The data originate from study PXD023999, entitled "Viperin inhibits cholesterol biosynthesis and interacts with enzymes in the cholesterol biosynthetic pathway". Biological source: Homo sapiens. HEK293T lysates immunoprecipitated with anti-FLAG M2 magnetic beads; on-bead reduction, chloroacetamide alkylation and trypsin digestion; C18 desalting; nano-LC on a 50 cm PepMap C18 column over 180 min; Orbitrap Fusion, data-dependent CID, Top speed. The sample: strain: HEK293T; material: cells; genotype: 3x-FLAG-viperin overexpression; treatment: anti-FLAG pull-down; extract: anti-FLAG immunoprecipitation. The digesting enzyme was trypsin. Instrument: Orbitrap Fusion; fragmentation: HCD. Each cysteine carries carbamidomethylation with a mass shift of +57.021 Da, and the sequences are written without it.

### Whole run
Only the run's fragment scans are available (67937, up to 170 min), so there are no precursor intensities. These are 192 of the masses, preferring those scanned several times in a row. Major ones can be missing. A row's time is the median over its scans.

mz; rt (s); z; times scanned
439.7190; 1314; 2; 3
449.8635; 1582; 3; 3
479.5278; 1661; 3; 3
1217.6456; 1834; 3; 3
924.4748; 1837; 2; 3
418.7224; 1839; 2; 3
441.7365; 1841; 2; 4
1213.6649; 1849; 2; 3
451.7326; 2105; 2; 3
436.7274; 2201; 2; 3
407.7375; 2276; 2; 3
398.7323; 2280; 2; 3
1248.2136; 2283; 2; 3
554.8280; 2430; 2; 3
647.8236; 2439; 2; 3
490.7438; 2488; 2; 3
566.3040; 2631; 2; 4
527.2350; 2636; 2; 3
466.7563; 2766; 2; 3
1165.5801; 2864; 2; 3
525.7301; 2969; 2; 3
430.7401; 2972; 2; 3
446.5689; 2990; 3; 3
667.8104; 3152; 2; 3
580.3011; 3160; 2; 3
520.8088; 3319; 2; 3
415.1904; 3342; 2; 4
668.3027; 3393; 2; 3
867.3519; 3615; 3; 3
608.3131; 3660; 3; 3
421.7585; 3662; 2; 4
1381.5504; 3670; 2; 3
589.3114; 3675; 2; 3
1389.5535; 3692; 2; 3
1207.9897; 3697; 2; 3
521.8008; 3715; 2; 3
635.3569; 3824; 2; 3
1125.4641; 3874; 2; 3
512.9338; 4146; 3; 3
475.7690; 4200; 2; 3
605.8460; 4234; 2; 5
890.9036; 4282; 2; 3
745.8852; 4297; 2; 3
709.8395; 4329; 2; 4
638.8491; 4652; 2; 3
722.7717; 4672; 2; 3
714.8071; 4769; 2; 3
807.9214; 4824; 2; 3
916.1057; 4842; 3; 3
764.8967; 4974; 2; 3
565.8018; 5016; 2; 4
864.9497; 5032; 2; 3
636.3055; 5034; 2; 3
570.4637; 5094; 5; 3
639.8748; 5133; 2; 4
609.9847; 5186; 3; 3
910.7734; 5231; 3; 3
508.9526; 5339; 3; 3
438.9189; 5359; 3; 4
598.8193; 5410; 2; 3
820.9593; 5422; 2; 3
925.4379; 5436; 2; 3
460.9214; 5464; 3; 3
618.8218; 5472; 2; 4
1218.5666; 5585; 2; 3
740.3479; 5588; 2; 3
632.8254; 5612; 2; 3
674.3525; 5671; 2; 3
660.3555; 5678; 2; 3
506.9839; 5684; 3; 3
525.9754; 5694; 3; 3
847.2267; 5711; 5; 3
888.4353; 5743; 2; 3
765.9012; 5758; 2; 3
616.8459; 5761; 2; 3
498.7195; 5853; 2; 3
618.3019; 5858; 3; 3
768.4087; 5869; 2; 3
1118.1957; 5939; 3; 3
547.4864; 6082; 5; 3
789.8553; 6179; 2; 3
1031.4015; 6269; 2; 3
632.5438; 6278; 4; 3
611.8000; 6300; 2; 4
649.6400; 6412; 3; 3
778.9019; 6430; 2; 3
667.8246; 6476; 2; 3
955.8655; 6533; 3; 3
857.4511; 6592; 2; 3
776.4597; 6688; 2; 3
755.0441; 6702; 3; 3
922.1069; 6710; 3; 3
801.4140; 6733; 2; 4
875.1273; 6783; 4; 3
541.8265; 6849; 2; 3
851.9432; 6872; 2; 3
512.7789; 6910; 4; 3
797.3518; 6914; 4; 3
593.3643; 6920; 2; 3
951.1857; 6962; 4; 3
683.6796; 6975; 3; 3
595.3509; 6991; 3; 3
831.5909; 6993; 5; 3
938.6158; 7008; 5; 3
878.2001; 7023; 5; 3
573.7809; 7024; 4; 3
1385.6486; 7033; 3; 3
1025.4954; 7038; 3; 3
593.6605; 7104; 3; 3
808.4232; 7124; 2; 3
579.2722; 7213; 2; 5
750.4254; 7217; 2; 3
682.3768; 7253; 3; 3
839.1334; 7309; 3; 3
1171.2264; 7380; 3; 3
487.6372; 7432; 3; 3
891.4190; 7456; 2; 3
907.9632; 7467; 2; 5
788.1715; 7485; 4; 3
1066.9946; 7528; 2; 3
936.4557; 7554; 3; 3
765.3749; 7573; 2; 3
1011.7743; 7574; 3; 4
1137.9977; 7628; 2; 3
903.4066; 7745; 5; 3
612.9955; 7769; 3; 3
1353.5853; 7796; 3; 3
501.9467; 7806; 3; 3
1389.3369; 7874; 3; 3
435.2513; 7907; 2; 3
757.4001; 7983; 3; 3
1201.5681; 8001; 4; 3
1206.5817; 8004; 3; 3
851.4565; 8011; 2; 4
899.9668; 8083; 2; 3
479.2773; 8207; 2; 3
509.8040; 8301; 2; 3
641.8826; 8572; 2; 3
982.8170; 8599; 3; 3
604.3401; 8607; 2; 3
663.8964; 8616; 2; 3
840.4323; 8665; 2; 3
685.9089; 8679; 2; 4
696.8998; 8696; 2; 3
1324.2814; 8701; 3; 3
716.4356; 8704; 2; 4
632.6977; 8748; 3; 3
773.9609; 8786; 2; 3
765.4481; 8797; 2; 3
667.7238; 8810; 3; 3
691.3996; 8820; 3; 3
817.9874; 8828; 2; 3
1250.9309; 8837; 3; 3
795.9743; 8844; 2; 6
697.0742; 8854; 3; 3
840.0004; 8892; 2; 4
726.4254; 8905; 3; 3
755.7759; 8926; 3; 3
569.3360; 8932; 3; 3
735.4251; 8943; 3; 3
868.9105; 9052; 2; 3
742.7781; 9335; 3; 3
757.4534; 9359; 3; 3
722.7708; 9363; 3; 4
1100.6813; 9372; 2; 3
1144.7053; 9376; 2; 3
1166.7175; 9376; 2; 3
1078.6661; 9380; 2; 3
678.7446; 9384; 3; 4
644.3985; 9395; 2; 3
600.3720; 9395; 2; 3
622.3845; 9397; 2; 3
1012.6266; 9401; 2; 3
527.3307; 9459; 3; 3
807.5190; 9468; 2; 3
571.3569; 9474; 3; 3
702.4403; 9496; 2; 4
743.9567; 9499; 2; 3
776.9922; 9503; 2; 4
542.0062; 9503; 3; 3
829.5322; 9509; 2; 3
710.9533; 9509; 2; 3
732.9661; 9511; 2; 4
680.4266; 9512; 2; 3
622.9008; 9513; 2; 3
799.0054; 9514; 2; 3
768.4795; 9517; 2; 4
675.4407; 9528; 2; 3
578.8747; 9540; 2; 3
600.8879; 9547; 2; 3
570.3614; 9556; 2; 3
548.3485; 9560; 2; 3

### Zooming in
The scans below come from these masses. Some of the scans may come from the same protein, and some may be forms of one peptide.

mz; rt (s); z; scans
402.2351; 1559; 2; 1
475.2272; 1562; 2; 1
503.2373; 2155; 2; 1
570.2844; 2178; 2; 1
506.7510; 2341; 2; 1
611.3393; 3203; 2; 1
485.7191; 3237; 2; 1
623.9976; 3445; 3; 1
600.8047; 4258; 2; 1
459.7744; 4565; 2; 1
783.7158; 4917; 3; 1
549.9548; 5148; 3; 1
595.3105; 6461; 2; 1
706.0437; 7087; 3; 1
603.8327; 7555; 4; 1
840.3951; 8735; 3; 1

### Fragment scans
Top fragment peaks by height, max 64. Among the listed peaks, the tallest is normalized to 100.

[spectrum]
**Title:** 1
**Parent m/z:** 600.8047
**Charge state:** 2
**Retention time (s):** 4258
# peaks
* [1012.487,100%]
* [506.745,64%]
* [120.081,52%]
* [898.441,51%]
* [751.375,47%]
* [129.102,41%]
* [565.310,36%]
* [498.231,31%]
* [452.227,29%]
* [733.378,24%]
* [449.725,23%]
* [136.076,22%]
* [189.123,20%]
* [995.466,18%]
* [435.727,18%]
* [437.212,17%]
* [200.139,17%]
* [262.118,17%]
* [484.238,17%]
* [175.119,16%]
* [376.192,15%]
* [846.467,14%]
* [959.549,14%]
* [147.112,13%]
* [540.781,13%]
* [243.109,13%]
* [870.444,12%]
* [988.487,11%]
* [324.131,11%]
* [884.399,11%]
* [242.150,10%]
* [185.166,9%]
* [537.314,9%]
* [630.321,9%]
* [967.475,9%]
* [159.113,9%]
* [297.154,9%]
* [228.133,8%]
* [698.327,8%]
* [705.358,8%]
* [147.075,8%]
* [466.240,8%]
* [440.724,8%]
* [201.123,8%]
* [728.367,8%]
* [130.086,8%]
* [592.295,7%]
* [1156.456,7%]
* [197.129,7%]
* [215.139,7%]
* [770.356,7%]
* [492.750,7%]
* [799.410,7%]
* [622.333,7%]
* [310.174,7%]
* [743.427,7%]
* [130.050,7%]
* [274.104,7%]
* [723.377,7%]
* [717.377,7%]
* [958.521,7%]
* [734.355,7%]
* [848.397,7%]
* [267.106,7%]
Matched peaks: 189.12 [y2]; 452.23 [b4]; 565.31 [b5]; 622.33 [b6]; 751.38 [b7]; 376.19 [b7^2+]; 898.44 [b8]; 449.73 [b8^2+]; 1012.49 [b9]; 506.75 [b9^2+]; 297.15 [b3-H2O]; 734.36 [b7-NH3]; 440.72 [b8-H2O^2+]; 995.47 [b9-NH3]; 498.23 [b9-NH3^2+]; 537.31 [a5]; 723.38 [a7]; 870.44 [a8]; 592.30 [precursor-NH3^2+]; 200.14 [int(NL-CO)]; 228.13 [int(NL)]; 262.12 [int(FN)]; 324.13 [int(GEH)]; 437.21 [int(GEHL)]; 120.08 [Imm-F]
What it could be: {"KGEHLGEFNLG": 0.99}
From: Phosphatidylserine decarboxylase proenzyme, mitochondrial (PISD, Q9UG56)

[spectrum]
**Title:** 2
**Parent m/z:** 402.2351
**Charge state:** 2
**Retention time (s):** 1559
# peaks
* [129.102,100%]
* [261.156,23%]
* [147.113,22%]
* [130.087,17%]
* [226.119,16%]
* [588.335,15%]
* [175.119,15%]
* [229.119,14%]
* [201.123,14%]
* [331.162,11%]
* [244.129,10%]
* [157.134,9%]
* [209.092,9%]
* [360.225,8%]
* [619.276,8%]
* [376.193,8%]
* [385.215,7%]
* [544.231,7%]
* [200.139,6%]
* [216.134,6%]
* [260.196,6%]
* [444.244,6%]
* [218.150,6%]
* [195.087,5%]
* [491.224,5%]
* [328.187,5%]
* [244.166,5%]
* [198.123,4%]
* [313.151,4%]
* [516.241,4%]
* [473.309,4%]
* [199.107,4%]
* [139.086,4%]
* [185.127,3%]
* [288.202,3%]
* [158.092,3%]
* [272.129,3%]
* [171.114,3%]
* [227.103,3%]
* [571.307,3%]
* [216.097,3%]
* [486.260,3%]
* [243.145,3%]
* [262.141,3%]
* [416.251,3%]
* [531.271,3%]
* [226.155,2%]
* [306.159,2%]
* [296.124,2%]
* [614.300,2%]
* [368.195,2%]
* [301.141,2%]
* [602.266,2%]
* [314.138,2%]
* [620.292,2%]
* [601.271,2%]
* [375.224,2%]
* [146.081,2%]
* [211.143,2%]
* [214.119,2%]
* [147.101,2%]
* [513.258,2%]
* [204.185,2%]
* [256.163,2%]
Matched peaks: 147.11 [y1]; 261.16 [y2]; 360.23 [y3]; 473.31 [y4]; 588.34 [y5]; 216.13 [b2]; 331.16 [b3]; 444.24 [b4]; 129.10 [y1-H2O]; 130.09 [y1-NH3]; 243.15 [y2-H2O]; 244.13 [y2-NH3]; 571.31 [y5-NH3]; 198.12 [b2-H2O]; 199.11 [b2-NH3]; 313.15 [b3-H2O]; 314.14 [b3-NH3]; 416.25 [a4]; 328.19 [int(DIV)]
What it could be: {"SKDIVNK": 0.99}
From: Kinesin-like protein KIF11 (KIF11, P52732)

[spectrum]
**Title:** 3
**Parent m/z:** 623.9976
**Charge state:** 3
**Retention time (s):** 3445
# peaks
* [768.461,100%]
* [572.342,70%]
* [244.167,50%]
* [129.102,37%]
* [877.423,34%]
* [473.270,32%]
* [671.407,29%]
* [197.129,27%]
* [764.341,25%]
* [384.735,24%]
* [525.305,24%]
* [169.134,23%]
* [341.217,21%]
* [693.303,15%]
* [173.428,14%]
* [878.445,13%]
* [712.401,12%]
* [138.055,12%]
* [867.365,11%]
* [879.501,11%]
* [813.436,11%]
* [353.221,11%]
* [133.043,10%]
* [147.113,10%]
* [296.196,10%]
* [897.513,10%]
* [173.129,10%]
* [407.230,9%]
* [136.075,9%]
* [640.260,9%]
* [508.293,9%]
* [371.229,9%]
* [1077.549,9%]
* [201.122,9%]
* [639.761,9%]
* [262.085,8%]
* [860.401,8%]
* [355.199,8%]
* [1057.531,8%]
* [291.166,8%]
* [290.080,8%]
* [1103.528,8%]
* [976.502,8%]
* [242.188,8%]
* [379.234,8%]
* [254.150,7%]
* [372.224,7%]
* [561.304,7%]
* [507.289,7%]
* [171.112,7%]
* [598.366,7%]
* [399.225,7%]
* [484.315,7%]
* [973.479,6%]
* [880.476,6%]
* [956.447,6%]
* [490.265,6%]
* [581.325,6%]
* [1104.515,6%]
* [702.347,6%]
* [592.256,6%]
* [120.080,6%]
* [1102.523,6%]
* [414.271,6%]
Matched peaks: 147.11 [y1]; 244.17 [y2]; 372.22 [y3]; 473.27 [y4]; 572.34 [y5]; 671.41 [y6]; 768.46 [y7]; 384.74 [y7^2+]; 897.51 [y8]; 1057.53 [y9]; 242.19 [b2]; 371.23 [b3]; 484.32 [b4]; 598.37 [b5]; 712.40 [b6]; 813.44 [b7]; 407.23 [b7^2+]; 973.48 [b8]; 1102.52 [b9]; 129.10 [y1-H2O]; 355.20 [y3-NH3]; 879.50 [y8-H2O]; 880.48 [y8-NH3]; 353.22 [b3-H2O]; 581.33 [b5-NH3]; 291.17 [b5-NH3^2+]; 956.45 [b8-NH3]; 169.13 [int(PV-CO)]; 173.13 [int(VT-CO)]; 197.13 [int(PV)]; 201.12 [int(VT)]; 262.09 [int(TC)]; 290.08 [int(CE)]; 296.20 [int(PVV)]; 525.31 [int(PVVTQ)]; 133.04 [Imm-C(cam)]; 1103.53 [b9 iso1]
What it could be: {"IKELNNTCEPVVTQPK": 0.99}
From: Heat shock protein 105 kDa (HSPH1, Q92598)

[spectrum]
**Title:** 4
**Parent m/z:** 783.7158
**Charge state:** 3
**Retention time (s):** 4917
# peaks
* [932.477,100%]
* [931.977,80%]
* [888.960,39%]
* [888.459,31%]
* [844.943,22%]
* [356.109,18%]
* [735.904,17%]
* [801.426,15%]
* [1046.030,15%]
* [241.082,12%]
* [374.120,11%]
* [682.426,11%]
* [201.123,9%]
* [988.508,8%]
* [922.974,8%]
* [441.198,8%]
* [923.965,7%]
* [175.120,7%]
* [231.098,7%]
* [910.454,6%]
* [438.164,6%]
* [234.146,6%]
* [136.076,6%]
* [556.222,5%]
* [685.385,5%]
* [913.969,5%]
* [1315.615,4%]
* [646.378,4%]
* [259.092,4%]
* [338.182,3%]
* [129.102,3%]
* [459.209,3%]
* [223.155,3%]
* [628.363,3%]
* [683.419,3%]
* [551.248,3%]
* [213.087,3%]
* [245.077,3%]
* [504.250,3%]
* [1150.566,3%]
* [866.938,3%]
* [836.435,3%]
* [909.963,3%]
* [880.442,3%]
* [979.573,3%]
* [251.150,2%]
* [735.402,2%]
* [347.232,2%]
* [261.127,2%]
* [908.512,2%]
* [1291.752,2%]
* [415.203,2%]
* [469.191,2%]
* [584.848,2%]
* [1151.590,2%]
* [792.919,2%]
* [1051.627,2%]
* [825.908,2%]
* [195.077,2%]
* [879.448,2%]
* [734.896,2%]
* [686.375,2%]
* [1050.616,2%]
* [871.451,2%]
Matched peaks: 175.12 [y1]; 682.43 [y6]; 584.85 [y11^2+]; 628.36 [y12^2+]; 685.39 [y13^2+]; 735.90 [y14^2+]; 801.43 [y15^2+]; 844.94 [y16^2+]; 888.46 [y17^2+]; 931.98 [y18^2+]; 988.51 [y19^2+]; 1046.03 [y20^2+]; 259.09 [b2]; 374.12 [b3]; 979.57 [y9-NH3]; 1050.62 [y10-NH3]; 792.92 [y15-NH3^2+]; 836.44 [y16-NH3^2+]; 879.45 [y17-H2O^2+]; 922.97 [y18-H2O^2+]; 241.08 [b2-H2O]; 356.11 [b3-H2O]; 469.19 [b4-H2O]; 556.22 [b5-H2O]; 231.10 [a2]; 201.12 [int(IS)]; 245.08 [int(ED)]; 888.96 [y17^2+ iso1]; 932.48 [y18^2+ iso1]; 1051.63 [y10-NH3 iso1]
What it could be: {"EEDISSSMTNSTAASRPPVTLR": 0.99}
From: Poly(rC)-binding protein 2 (PCBP2, Q15366)

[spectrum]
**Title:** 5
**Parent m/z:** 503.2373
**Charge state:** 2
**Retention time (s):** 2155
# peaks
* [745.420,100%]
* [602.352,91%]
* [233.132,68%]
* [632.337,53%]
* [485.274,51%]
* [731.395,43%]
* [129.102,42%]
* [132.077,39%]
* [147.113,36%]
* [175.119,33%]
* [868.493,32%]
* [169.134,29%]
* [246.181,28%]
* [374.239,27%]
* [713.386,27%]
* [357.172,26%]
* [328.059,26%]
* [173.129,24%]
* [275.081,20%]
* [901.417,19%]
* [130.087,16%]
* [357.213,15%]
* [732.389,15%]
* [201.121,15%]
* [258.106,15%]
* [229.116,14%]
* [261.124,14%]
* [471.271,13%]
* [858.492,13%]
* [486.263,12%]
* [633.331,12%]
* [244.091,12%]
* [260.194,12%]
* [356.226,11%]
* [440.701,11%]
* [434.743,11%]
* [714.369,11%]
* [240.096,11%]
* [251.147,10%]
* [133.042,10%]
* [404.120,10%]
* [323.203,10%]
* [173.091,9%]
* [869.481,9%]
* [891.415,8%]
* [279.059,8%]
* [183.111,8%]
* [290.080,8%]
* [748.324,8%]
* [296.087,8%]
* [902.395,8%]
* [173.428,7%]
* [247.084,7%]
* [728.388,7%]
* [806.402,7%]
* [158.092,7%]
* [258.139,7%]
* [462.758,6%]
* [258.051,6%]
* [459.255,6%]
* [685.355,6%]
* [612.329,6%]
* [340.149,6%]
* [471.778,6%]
Matched peaks: 147.11 [y1]; 246.18 [y2]; 374.24 [y3]; 602.35 [y5]; 731.40 [y6]; 891.42 [y7]; 275.08 [b2]; 404.12 [b3]; 129.10 [y1-H2O]; 130.09 [y1-NH3]; 356.23 [y3-H2O]; 357.21 [y3-NH3]; 485.27 [y4-H2O]; 486.26 [y4-NH3]; 713.39 [y6-H2O]; 714.37 [y6-NH3]; 258.05 [b2-NH3]; 247.08 [a2]; 133.04 [Imm-C(cam)]
What it could be: {"NCEVEQVK": 0.99}
From: Phosphatidylserine decarboxylase proenzyme, mitochondrial (PISD, Q9UG56)

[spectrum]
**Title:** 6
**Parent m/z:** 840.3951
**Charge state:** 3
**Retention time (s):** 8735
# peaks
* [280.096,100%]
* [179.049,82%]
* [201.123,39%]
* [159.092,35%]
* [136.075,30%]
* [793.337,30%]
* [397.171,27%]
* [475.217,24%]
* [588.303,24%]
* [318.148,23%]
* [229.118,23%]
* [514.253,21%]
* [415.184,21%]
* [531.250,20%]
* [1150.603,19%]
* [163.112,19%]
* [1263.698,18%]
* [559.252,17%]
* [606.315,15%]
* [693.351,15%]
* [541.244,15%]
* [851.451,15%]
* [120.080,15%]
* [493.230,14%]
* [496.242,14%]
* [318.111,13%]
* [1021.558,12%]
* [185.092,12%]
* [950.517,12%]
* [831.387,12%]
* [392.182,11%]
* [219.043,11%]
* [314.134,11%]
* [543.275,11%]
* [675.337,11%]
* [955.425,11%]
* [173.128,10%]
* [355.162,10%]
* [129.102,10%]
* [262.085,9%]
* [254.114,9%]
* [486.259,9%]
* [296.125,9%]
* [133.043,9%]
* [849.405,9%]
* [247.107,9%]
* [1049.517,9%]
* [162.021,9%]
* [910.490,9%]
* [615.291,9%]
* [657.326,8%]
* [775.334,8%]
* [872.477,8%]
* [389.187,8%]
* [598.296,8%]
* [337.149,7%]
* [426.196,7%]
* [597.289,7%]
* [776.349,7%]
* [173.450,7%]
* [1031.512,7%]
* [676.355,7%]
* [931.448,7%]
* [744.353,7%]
Matched peaks: no assignments
What it could be: unassigned
Part of the spectrum fits: ADMVIEAVFEDLSLK (2+, m/z 840.43): 318.11 [b3]; 851.45 [y7]; 950.52 [y8]; 1021.56 [y9]; 1150.60 [y10]

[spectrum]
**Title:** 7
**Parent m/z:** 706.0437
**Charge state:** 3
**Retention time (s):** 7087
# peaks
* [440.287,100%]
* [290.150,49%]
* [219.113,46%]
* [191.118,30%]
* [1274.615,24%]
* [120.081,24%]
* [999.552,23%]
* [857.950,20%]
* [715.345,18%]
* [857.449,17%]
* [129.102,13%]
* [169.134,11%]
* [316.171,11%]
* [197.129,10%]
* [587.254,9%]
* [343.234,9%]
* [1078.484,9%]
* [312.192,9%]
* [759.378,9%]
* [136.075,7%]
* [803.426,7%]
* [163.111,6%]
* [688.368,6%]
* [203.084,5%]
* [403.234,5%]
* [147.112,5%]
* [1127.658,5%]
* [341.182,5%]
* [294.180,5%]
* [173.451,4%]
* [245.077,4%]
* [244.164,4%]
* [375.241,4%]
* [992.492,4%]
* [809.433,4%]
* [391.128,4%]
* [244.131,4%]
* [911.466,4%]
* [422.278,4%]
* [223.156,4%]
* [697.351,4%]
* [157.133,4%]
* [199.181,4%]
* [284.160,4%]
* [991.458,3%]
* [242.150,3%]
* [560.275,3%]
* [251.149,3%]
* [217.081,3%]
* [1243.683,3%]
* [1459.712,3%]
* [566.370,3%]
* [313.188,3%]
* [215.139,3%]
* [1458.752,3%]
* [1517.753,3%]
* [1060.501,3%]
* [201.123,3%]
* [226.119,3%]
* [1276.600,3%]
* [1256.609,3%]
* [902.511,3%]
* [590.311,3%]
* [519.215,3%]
Matched peaks: 147.11 [y1]; 343.23 [y3]; 440.29 [y4]; 803.43 [y7]; 999.55 [y9]; 857.45 [y16^2+]; 219.11 [b2]; 290.15 [b3]; 403.23 [b4]; 129.10 [y1-H2O]; 422.28 [y4-H2O]; 191.12 [a2]; 375.24 [a4]; 169.13 [int(PV-CO)]; 197.13 [int(PV)]; 217.08 [int(TD)]; 244.13 [int(DK)]; 284.16 [int(PVS)]; 294.18 [int(PPV)]; 341.18 [int(DKP)]; 391.13 [int(SGMD)]; 560.28 [int(PVFTD)]; 587.25 [int(PVSGMD)]; 120.08 [Imm-F]; 857.95 [y16^2+ iso1]
What it could be: {"AFALPVSGMDKPVFTDPPVK": 0.99}
From: Peptidyl-prolyl cis-trans isomerase NIMA-interacting 4 (PIN4, Q9Y237)

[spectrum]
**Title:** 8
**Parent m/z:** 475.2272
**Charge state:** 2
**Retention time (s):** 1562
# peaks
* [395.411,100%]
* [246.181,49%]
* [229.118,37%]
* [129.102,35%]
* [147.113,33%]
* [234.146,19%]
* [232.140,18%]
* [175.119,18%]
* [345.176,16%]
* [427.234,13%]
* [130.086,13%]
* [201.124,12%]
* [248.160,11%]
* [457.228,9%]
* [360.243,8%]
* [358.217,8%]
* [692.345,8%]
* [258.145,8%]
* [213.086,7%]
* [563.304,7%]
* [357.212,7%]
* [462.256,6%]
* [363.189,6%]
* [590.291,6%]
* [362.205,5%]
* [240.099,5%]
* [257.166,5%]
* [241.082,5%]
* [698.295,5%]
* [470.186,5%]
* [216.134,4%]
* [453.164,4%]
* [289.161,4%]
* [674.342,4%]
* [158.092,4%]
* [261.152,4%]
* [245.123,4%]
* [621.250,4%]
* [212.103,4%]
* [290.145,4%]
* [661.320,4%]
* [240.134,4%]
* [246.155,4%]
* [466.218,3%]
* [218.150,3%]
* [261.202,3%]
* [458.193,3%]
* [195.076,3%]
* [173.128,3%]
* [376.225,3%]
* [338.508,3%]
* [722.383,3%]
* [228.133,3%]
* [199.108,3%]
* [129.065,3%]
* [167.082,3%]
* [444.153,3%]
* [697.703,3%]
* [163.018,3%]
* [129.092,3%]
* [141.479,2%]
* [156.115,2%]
Matched peaks: 147.11 [y1]; 234.15 [y2]; 363.19 [y3]; 462.26 [y4]; 563.30 [y5]; 692.35 [y6]; 129.10 [y1-H2O]; 130.09 [y1-NH3]; 216.13 [y2-H2O]; 345.18 [y3-H2O]; 674.34 [y6-H2O]; 240.10 [b2-H2O]; 241.08 [b2-NH3]; 470.19 [b4-H2O]; 698.30 [b6-H2O]; 466.22 [precursor-H2O^2+]
What it could be: {"QEETVESK": 0.99}
From: PHD finger protein 3 (PHF3, Q92576)

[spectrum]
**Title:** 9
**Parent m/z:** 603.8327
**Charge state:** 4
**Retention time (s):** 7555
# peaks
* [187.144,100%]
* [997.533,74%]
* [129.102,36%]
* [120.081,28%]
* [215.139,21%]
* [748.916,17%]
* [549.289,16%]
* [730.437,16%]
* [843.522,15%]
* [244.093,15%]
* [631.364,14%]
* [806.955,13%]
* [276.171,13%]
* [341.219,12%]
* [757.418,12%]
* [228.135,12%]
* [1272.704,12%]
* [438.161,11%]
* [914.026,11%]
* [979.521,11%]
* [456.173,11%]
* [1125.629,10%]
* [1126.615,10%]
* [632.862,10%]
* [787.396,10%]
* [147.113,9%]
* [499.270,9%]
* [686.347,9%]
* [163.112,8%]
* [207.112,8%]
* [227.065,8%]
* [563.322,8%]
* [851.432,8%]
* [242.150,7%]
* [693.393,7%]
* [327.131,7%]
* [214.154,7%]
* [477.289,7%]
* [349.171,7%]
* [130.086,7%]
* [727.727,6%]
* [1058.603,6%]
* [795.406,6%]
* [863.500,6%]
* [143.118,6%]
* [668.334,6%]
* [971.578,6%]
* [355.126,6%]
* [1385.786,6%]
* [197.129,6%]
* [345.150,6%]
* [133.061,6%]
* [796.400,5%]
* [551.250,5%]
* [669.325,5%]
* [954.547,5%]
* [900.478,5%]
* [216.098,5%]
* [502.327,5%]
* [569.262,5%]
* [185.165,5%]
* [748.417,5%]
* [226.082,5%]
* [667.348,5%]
Matched peaks: 147.11 [y1]; 349.17 [y3]; 549.29 [y5]; 686.35 [y6]; 787.40 [y7]; 900.48 [y8]; 997.53 [y9]; 499.27 [y9^2+]; 1125.63 [y10]; 563.32 [y10^2+]; 1272.70 [y11]; 1385.79 [y12]; 693.39 [y12^2+]; 757.42 [y13^2+]; 806.96 [y14^2+]; 863.50 [y15^2+]; 914.03 [y16^2+]; 215.14 [b2]; 129.10 [y1-H2O]; 130.09 [y1-NH3]; 668.33 [y6-H2O]; 979.52 [y9-H2O]; 748.92 [y13-NH3^2+]; 197.13 [b2-H2O]; 569.26 [b5-NH3]; 669.33 [b6-H2O]; 748.42 [b13-NH3^2+]; 187.14 [a2]; 214.15 [int(LQ-CO)]; 216.10 [int(QD-CO)]; 228.14 [int(VQ)]; 242.15 [int(LQ)]; 244.09 [int(QD)]; 276.17 [int(FK)]; 341.22 [int(LVQ)]; 120.08 [Imm-F]
What it could be: {"TLQDQTLVQIFKPLTHSLSDK": 0.99}
From: PHD finger protein 3 (PHF3, Q92576)

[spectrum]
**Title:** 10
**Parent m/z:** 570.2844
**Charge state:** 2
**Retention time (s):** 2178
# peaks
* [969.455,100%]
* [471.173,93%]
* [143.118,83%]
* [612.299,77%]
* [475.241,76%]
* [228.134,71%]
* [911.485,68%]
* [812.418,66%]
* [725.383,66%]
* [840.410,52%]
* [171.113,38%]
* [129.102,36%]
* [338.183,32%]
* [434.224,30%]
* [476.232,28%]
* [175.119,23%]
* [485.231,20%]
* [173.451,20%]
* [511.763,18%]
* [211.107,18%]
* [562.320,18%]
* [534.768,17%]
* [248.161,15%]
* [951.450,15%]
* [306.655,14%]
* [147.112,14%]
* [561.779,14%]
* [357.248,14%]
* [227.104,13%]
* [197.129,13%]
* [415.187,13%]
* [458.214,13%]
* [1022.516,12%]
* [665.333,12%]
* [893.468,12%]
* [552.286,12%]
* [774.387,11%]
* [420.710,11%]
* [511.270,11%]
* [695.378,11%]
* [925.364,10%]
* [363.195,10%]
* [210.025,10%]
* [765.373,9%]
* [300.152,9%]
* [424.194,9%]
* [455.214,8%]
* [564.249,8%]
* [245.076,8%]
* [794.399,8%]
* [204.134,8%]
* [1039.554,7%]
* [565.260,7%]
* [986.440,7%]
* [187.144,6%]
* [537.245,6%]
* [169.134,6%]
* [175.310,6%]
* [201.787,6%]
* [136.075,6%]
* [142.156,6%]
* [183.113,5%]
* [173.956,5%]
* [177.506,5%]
Matched peaks: 175.12 [y1]; 338.18 [y2]; 475.24 [y3]; 612.30 [y4]; 306.66 [y4^2+]; 725.38 [y5]; 363.20 [y5^2+]; 840.41 [y6]; 420.71 [y6^2+]; 969.46 [y7]; 485.23 [y7^2+]; 534.77 [y8^2+]; 171.11 [b2]; 300.15 [b3]; 415.19 [b4]; 665.33 [b6]; 458.21 [y3-NH3]; 951.45 [y7-H2O]; 476.23 [y7-H2O^2+]; 143.12 [a2]; 561.78 [precursor-NH3^2+]; 245.08 [int(ED)]; 136.08 [Imm-Y]
What it could be: {"AVEDLHHYR": 0.99}
From: Phosphatidylserine decarboxylase proenzyme, mitochondrial (PISD, Q9UG56)

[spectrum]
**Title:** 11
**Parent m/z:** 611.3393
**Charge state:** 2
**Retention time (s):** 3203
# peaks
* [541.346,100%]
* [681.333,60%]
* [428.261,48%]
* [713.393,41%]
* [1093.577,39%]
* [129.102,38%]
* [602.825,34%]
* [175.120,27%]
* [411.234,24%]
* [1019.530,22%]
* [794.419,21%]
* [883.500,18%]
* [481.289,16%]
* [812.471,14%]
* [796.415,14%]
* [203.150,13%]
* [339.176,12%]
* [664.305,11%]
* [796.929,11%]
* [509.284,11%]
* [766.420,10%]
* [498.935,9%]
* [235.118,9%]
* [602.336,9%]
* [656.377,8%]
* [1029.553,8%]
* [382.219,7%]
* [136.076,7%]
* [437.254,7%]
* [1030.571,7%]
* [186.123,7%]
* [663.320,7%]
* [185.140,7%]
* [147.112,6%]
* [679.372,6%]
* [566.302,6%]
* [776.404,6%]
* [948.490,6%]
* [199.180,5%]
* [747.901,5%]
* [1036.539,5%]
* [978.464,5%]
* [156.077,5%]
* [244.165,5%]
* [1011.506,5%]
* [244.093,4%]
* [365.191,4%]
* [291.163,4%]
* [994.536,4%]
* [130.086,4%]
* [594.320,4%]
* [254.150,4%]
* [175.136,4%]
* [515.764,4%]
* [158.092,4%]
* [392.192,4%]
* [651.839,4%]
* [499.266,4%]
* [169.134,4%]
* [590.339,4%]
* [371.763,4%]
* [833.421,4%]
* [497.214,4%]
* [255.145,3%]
Matched peaks: 175.12 [y1]; 428.26 [y4]; 541.35 [y5]; 656.38 [y6]; 713.39 [y7]; 812.47 [y8]; 883.50 [y9]; 1093.58 [y11]; 186.12 [b2]; 339.18 [b3]; 509.28 [b5]; 566.30 [b6]; 681.33 [b7]; 794.42 [b8]; 948.49 [b10]; 158.09 [y1-NH3]; 411.23 [y4-NH3]; 1019.53 [y10-NH3]; 663.32 [b7-H2O]; 664.31 [b7-NH3]; 776.40 [b8-H2O]; 1029.55 [b11-H2O]; 515.76 [b11-NH3^2+]; 481.29 [a5]; 766.42 [a8]; 602.34 [precursor-H2O^2+]; 602.83 [precursor-NH3^2+]; 254.15 [int(PGV)]
What it could be: {"KGH[Oxidation]AVGDIPGVR": 0.90}
From: Small ribosomal subunit protein uS12 (RPS23, P62266)

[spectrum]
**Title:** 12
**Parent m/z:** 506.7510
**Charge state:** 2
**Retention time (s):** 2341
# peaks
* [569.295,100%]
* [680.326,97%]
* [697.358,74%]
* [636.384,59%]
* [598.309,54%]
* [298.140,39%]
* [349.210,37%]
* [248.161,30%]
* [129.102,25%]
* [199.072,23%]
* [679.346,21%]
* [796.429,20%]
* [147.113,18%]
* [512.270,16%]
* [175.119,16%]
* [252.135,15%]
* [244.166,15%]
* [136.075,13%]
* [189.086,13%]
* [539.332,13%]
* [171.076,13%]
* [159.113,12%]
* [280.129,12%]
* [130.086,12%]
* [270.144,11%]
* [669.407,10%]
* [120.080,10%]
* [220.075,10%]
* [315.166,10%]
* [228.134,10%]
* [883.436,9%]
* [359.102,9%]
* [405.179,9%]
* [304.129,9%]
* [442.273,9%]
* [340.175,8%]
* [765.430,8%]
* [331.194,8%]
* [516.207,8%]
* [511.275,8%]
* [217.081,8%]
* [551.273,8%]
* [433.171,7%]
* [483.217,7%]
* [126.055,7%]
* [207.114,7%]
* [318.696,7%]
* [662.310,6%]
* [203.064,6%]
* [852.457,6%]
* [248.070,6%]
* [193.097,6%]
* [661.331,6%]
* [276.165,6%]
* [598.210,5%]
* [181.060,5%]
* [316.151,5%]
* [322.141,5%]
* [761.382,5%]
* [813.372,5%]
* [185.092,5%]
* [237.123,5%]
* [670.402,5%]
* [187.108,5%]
Matched peaks: 147.11 [y1]; 248.16 [y2]; 349.21 [y3]; 512.27 [y4]; 569.30 [y5]; 697.36 [y6]; 796.43 [y7]; 883.44 [y8]; 217.08 [b2]; 316.15 [b3]; 129.10 [y1-H2O]; 130.09 [y1-NH3]; 331.19 [y3-H2O]; 551.27 [y5-H2O]; 679.35 [y6-H2O]; 680.33 [y6-NH3]; 340.18 [y6-H2O^2+]; 199.07 [b2-H2O]; 298.14 [b3-H2O]; 483.22 [b5-H2O]; 189.09 [a2]; 159.11 [int(SV-CO)]; 187.11 [int(SV)]; 228.13 [int(VQ)]; 304.13 [int(GYT-H2O)]; 315.17 [int(SVQ)]; 322.14 [int(GYT)]; 136.08 [Imm-Y]
What it could be: {"ESVQGYTTK": 0.99}
From: Ubiquitin carboxyl-terminal hydrolase 10 (USP10, Q14694)

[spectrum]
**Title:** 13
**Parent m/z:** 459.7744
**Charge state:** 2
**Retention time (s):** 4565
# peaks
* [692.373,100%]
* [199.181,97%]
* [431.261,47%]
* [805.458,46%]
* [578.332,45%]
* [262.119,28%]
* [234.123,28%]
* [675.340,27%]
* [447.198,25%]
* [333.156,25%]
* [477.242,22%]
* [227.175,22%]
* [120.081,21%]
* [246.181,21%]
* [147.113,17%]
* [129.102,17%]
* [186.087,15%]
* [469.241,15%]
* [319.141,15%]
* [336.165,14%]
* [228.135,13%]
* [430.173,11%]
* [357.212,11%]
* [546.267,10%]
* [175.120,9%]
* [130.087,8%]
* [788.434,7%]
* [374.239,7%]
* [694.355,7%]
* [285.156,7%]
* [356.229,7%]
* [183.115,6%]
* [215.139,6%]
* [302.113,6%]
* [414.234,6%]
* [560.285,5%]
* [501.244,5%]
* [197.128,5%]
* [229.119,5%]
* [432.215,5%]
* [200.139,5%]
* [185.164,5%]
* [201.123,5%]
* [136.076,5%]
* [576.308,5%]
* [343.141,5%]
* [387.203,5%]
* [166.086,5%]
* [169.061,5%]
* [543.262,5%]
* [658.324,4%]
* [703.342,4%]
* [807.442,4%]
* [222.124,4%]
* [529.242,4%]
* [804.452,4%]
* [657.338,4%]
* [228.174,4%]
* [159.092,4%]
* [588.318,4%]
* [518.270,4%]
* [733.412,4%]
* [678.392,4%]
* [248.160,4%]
Matched peaks: 147.11 [y1]; 246.18 [y2]; 374.24 [y3]; 431.26 [y4]; 578.33 [y5]; 692.37 [y6]; 805.46 [y7]; 227.18 [b2]; 129.10 [y1-H2O]; 130.09 [y1-NH3]; 356.23 [y3-H2O]; 357.21 [y3-NH3]; 414.23 [y4-NH3]; 675.34 [y6-NH3]; 788.43 [y7-NH3]; 199.18 [a2]; 186.09 [int(GQ)]; 200.14 [int(LN-CO)]; 228.14 [int(LN)]; 234.12 [int(NF-CO)]; 262.12 [int(NF)]; 285.16 [int(GQV)]; 319.14 [int(NFG)]; 333.16 [int(FGQ)]; 447.20 [int(NFGQ)]; 120.08 [Imm-F]
What it could be: {"ILNFGQVK": 0.99}
From: Phosphatidylserine decarboxylase proenzyme, mitochondrial (PISD, Q9UG56)

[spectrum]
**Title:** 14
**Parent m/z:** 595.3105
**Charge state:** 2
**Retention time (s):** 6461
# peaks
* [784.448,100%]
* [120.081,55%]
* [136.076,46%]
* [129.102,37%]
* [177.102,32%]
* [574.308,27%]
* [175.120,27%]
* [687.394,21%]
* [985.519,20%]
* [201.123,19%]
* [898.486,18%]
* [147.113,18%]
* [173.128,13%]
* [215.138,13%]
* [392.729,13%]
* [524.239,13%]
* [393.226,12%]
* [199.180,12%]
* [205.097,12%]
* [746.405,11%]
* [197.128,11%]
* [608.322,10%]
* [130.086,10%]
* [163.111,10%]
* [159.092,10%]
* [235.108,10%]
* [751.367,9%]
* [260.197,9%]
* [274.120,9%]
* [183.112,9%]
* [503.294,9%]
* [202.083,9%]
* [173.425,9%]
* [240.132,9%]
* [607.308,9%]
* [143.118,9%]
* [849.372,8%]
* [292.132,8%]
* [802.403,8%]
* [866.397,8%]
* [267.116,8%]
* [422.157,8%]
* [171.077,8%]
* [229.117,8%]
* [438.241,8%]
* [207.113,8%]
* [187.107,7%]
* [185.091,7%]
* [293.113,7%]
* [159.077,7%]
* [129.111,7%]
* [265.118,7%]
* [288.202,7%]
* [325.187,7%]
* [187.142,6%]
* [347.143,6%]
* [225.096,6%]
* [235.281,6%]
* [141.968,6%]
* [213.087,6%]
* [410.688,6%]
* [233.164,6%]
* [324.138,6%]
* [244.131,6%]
Matched peaks: 175.12 [y1]; 574.31 [y4]; 687.39 [y5]; 784.45 [y6]; 392.73 [y6^2+]; 898.49 [y7]; 985.52 [y8]; 205.10 [b2]; 292.13 [b3]; 274.12 [b3-H2O]; 177.10 [a2]; 202.08 [int(SN)]; 207.11 [int(FS-CO)]; 235.11 [int(FS)]; 325.19 [int(NPI)]; 120.08 [Imm-F]; 159.09 [Imm-W]
What it could be: {"GFSNPINWVR": 0.99}
From: m-AAA protease-interacting protein 1, mitochondrial (MAIP1, Q8WWC4)

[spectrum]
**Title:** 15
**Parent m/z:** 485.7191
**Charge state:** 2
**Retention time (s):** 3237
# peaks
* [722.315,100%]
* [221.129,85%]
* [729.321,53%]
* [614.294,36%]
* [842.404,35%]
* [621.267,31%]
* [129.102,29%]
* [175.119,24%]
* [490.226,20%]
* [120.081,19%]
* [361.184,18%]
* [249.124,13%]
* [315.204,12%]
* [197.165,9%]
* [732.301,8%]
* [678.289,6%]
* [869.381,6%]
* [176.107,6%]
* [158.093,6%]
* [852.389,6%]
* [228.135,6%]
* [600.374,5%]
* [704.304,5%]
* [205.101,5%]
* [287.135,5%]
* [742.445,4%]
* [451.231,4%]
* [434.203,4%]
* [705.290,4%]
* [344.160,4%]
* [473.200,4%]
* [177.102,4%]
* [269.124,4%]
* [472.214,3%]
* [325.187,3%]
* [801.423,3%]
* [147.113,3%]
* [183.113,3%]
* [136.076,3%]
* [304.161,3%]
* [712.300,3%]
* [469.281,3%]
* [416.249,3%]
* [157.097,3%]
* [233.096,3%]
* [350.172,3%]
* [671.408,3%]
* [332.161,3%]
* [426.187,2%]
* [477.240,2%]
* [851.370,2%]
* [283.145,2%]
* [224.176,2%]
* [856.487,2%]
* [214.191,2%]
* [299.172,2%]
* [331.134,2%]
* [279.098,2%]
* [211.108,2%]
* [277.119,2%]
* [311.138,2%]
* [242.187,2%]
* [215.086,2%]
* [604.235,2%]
Matched peaks: 175.12 [y1]; 304.16 [y2]; 361.18 [y3]; 490.23 [y4]; 621.27 [y5]; 311.14 [y5^2+]; 722.32 [y6]; 869.38 [y7]; 249.12 [b2]; 350.17 [b3]; 158.09 [y1-NH3]; 287.14 [y2-NH3]; 344.16 [y3-NH3]; 472.21 [y4-H2O]; 473.20 [y4-NH3]; 604.24 [y5-NH3]; 704.30 [y6-H2O]; 705.29 [y6-NH3]; 851.37 [y7-H2O]; 426.19 [y7-H2O^2+]; 332.16 [b3-H2O]; 221.13 [a2]; 205.10 [int(TM-CO)]; 215.09 [int(TM-H2O)]; 233.10 [int(TM)]; 120.08 [Imm-F]
What it could be: {"TFTMEGER": 0.99}
From: Kinesin-like protein KIF11 (KIF11, P52732)
Likely also present: KIDYFER (2+, m/z 485.75): 242.19 [b2]; 451.23 [y3]; 614.29 [y4]; 729.32 [y5]; 842.40 [y6]

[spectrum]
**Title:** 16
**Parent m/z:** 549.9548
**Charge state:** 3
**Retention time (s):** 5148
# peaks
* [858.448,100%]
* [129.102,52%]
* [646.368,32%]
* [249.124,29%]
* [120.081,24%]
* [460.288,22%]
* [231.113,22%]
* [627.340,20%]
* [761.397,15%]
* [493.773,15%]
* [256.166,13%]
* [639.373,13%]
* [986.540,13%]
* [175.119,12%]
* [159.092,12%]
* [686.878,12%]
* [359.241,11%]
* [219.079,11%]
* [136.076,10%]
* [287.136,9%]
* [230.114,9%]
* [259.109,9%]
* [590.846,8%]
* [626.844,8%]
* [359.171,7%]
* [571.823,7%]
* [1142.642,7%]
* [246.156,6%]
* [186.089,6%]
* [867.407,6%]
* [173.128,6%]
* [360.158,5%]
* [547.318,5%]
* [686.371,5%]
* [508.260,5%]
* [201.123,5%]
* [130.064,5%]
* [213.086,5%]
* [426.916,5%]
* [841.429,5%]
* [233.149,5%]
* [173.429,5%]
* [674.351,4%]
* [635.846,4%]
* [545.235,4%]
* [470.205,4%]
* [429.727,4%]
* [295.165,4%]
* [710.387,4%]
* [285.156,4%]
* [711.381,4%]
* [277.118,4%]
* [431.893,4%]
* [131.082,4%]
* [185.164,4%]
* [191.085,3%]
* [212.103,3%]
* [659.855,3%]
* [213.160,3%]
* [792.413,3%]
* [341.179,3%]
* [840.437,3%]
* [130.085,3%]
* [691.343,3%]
Matched peaks: 175.12 [y1]; 246.16 [y2]; 359.24 [y3]; 460.29 [y4]; 646.37 [y5]; 761.40 [y6]; 858.45 [y7]; 429.73 [y7^2+]; 986.54 [y8]; 493.77 [y8^2+]; 1142.64 [y10]; 571.82 [y10^2+]; 635.85 [y11^2+]; 686.37 [y12^2+]; 277.12 [b2]; 840.44 [y7-H2O]; 841.43 [y7-NH3]; 626.84 [y11-H2O^2+]; 627.34 [y11-NH3^2+]; 259.11 [b2-H2O]; 360.16 [b3-H2O]; 545.24 [b5-H2O]; 249.12 [a2]; 186.09 [int(QG)]; 212.10 [int(TQ-H2O)]; 213.09 [int(PD)]; 230.11 [int(TQ)]; 285.16 [int(QGV)]; 287.14 [int(TQG)]; 120.08 [Imm-F]; 159.09 [Imm-W]
What it could be: {"EFTQGVKPDWTIAR": 0.99}
From: m-AAA protease-interacting protein 1, mitochondrial (MAIP1, Q8WWC4)

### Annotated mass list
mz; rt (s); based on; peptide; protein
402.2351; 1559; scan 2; SKDIVNK; KIF11
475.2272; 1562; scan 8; QEETVESK; PHF3
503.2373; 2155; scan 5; NCEVEQVK; PISD
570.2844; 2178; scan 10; AVEDLHHYR; PISD
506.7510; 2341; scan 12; ESVQGYTTK; USP10
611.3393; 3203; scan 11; KGH[Oxidation]AVGDIPGVR; RPS23
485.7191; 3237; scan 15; TFTMEGER; KIF11
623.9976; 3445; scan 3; IKELNNTCEPVVTQPK; HSPH1
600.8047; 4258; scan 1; KGEHLGEFNLG; PISD
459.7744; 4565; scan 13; ILNFGQVK; PISD
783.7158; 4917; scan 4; EEDISSSMTNSTAASRPPVTLR; PCBP2
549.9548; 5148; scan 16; EFTQGVKPDWTIAR; MAIP1
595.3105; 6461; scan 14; GFSNPINWVR; MAIP1
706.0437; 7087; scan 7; AFALPVSGMDKPVFTDPPVK; PIN4
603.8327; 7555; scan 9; TLQDQTLVQIFKPLTHSLSDK; PHF3
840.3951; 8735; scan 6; not assigned; -

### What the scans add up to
- Scans 1, 5, 10 and 13: 4 peptides of Phosphatidylserine decarboxylase proenzyme, mitochondrial (PISD, Q9UG56). These scans cover residues 155-163, 194-209 and 367-377 of its 409 residues.
- Scans 2 and 15: 2 peptides of Kinesin-like protein KIF11 (KIF11, P52732). These scans cover residues 112-119 and 758-764 of its 1056 residues.
- Scans 8 and 9: 2 peptides of PHD finger protein 3 (PHF3, Q92576). These scans cover residues 579-599 and 1582-1589 of its 2039 residues.
- Scans 14 and 16: 2 peptides of m-AAA protease-interacting protein 1, mitochondrial (MAIP1, Q8WWC4). These scans cover residues 114-123 and 270-283 of its 291 residues.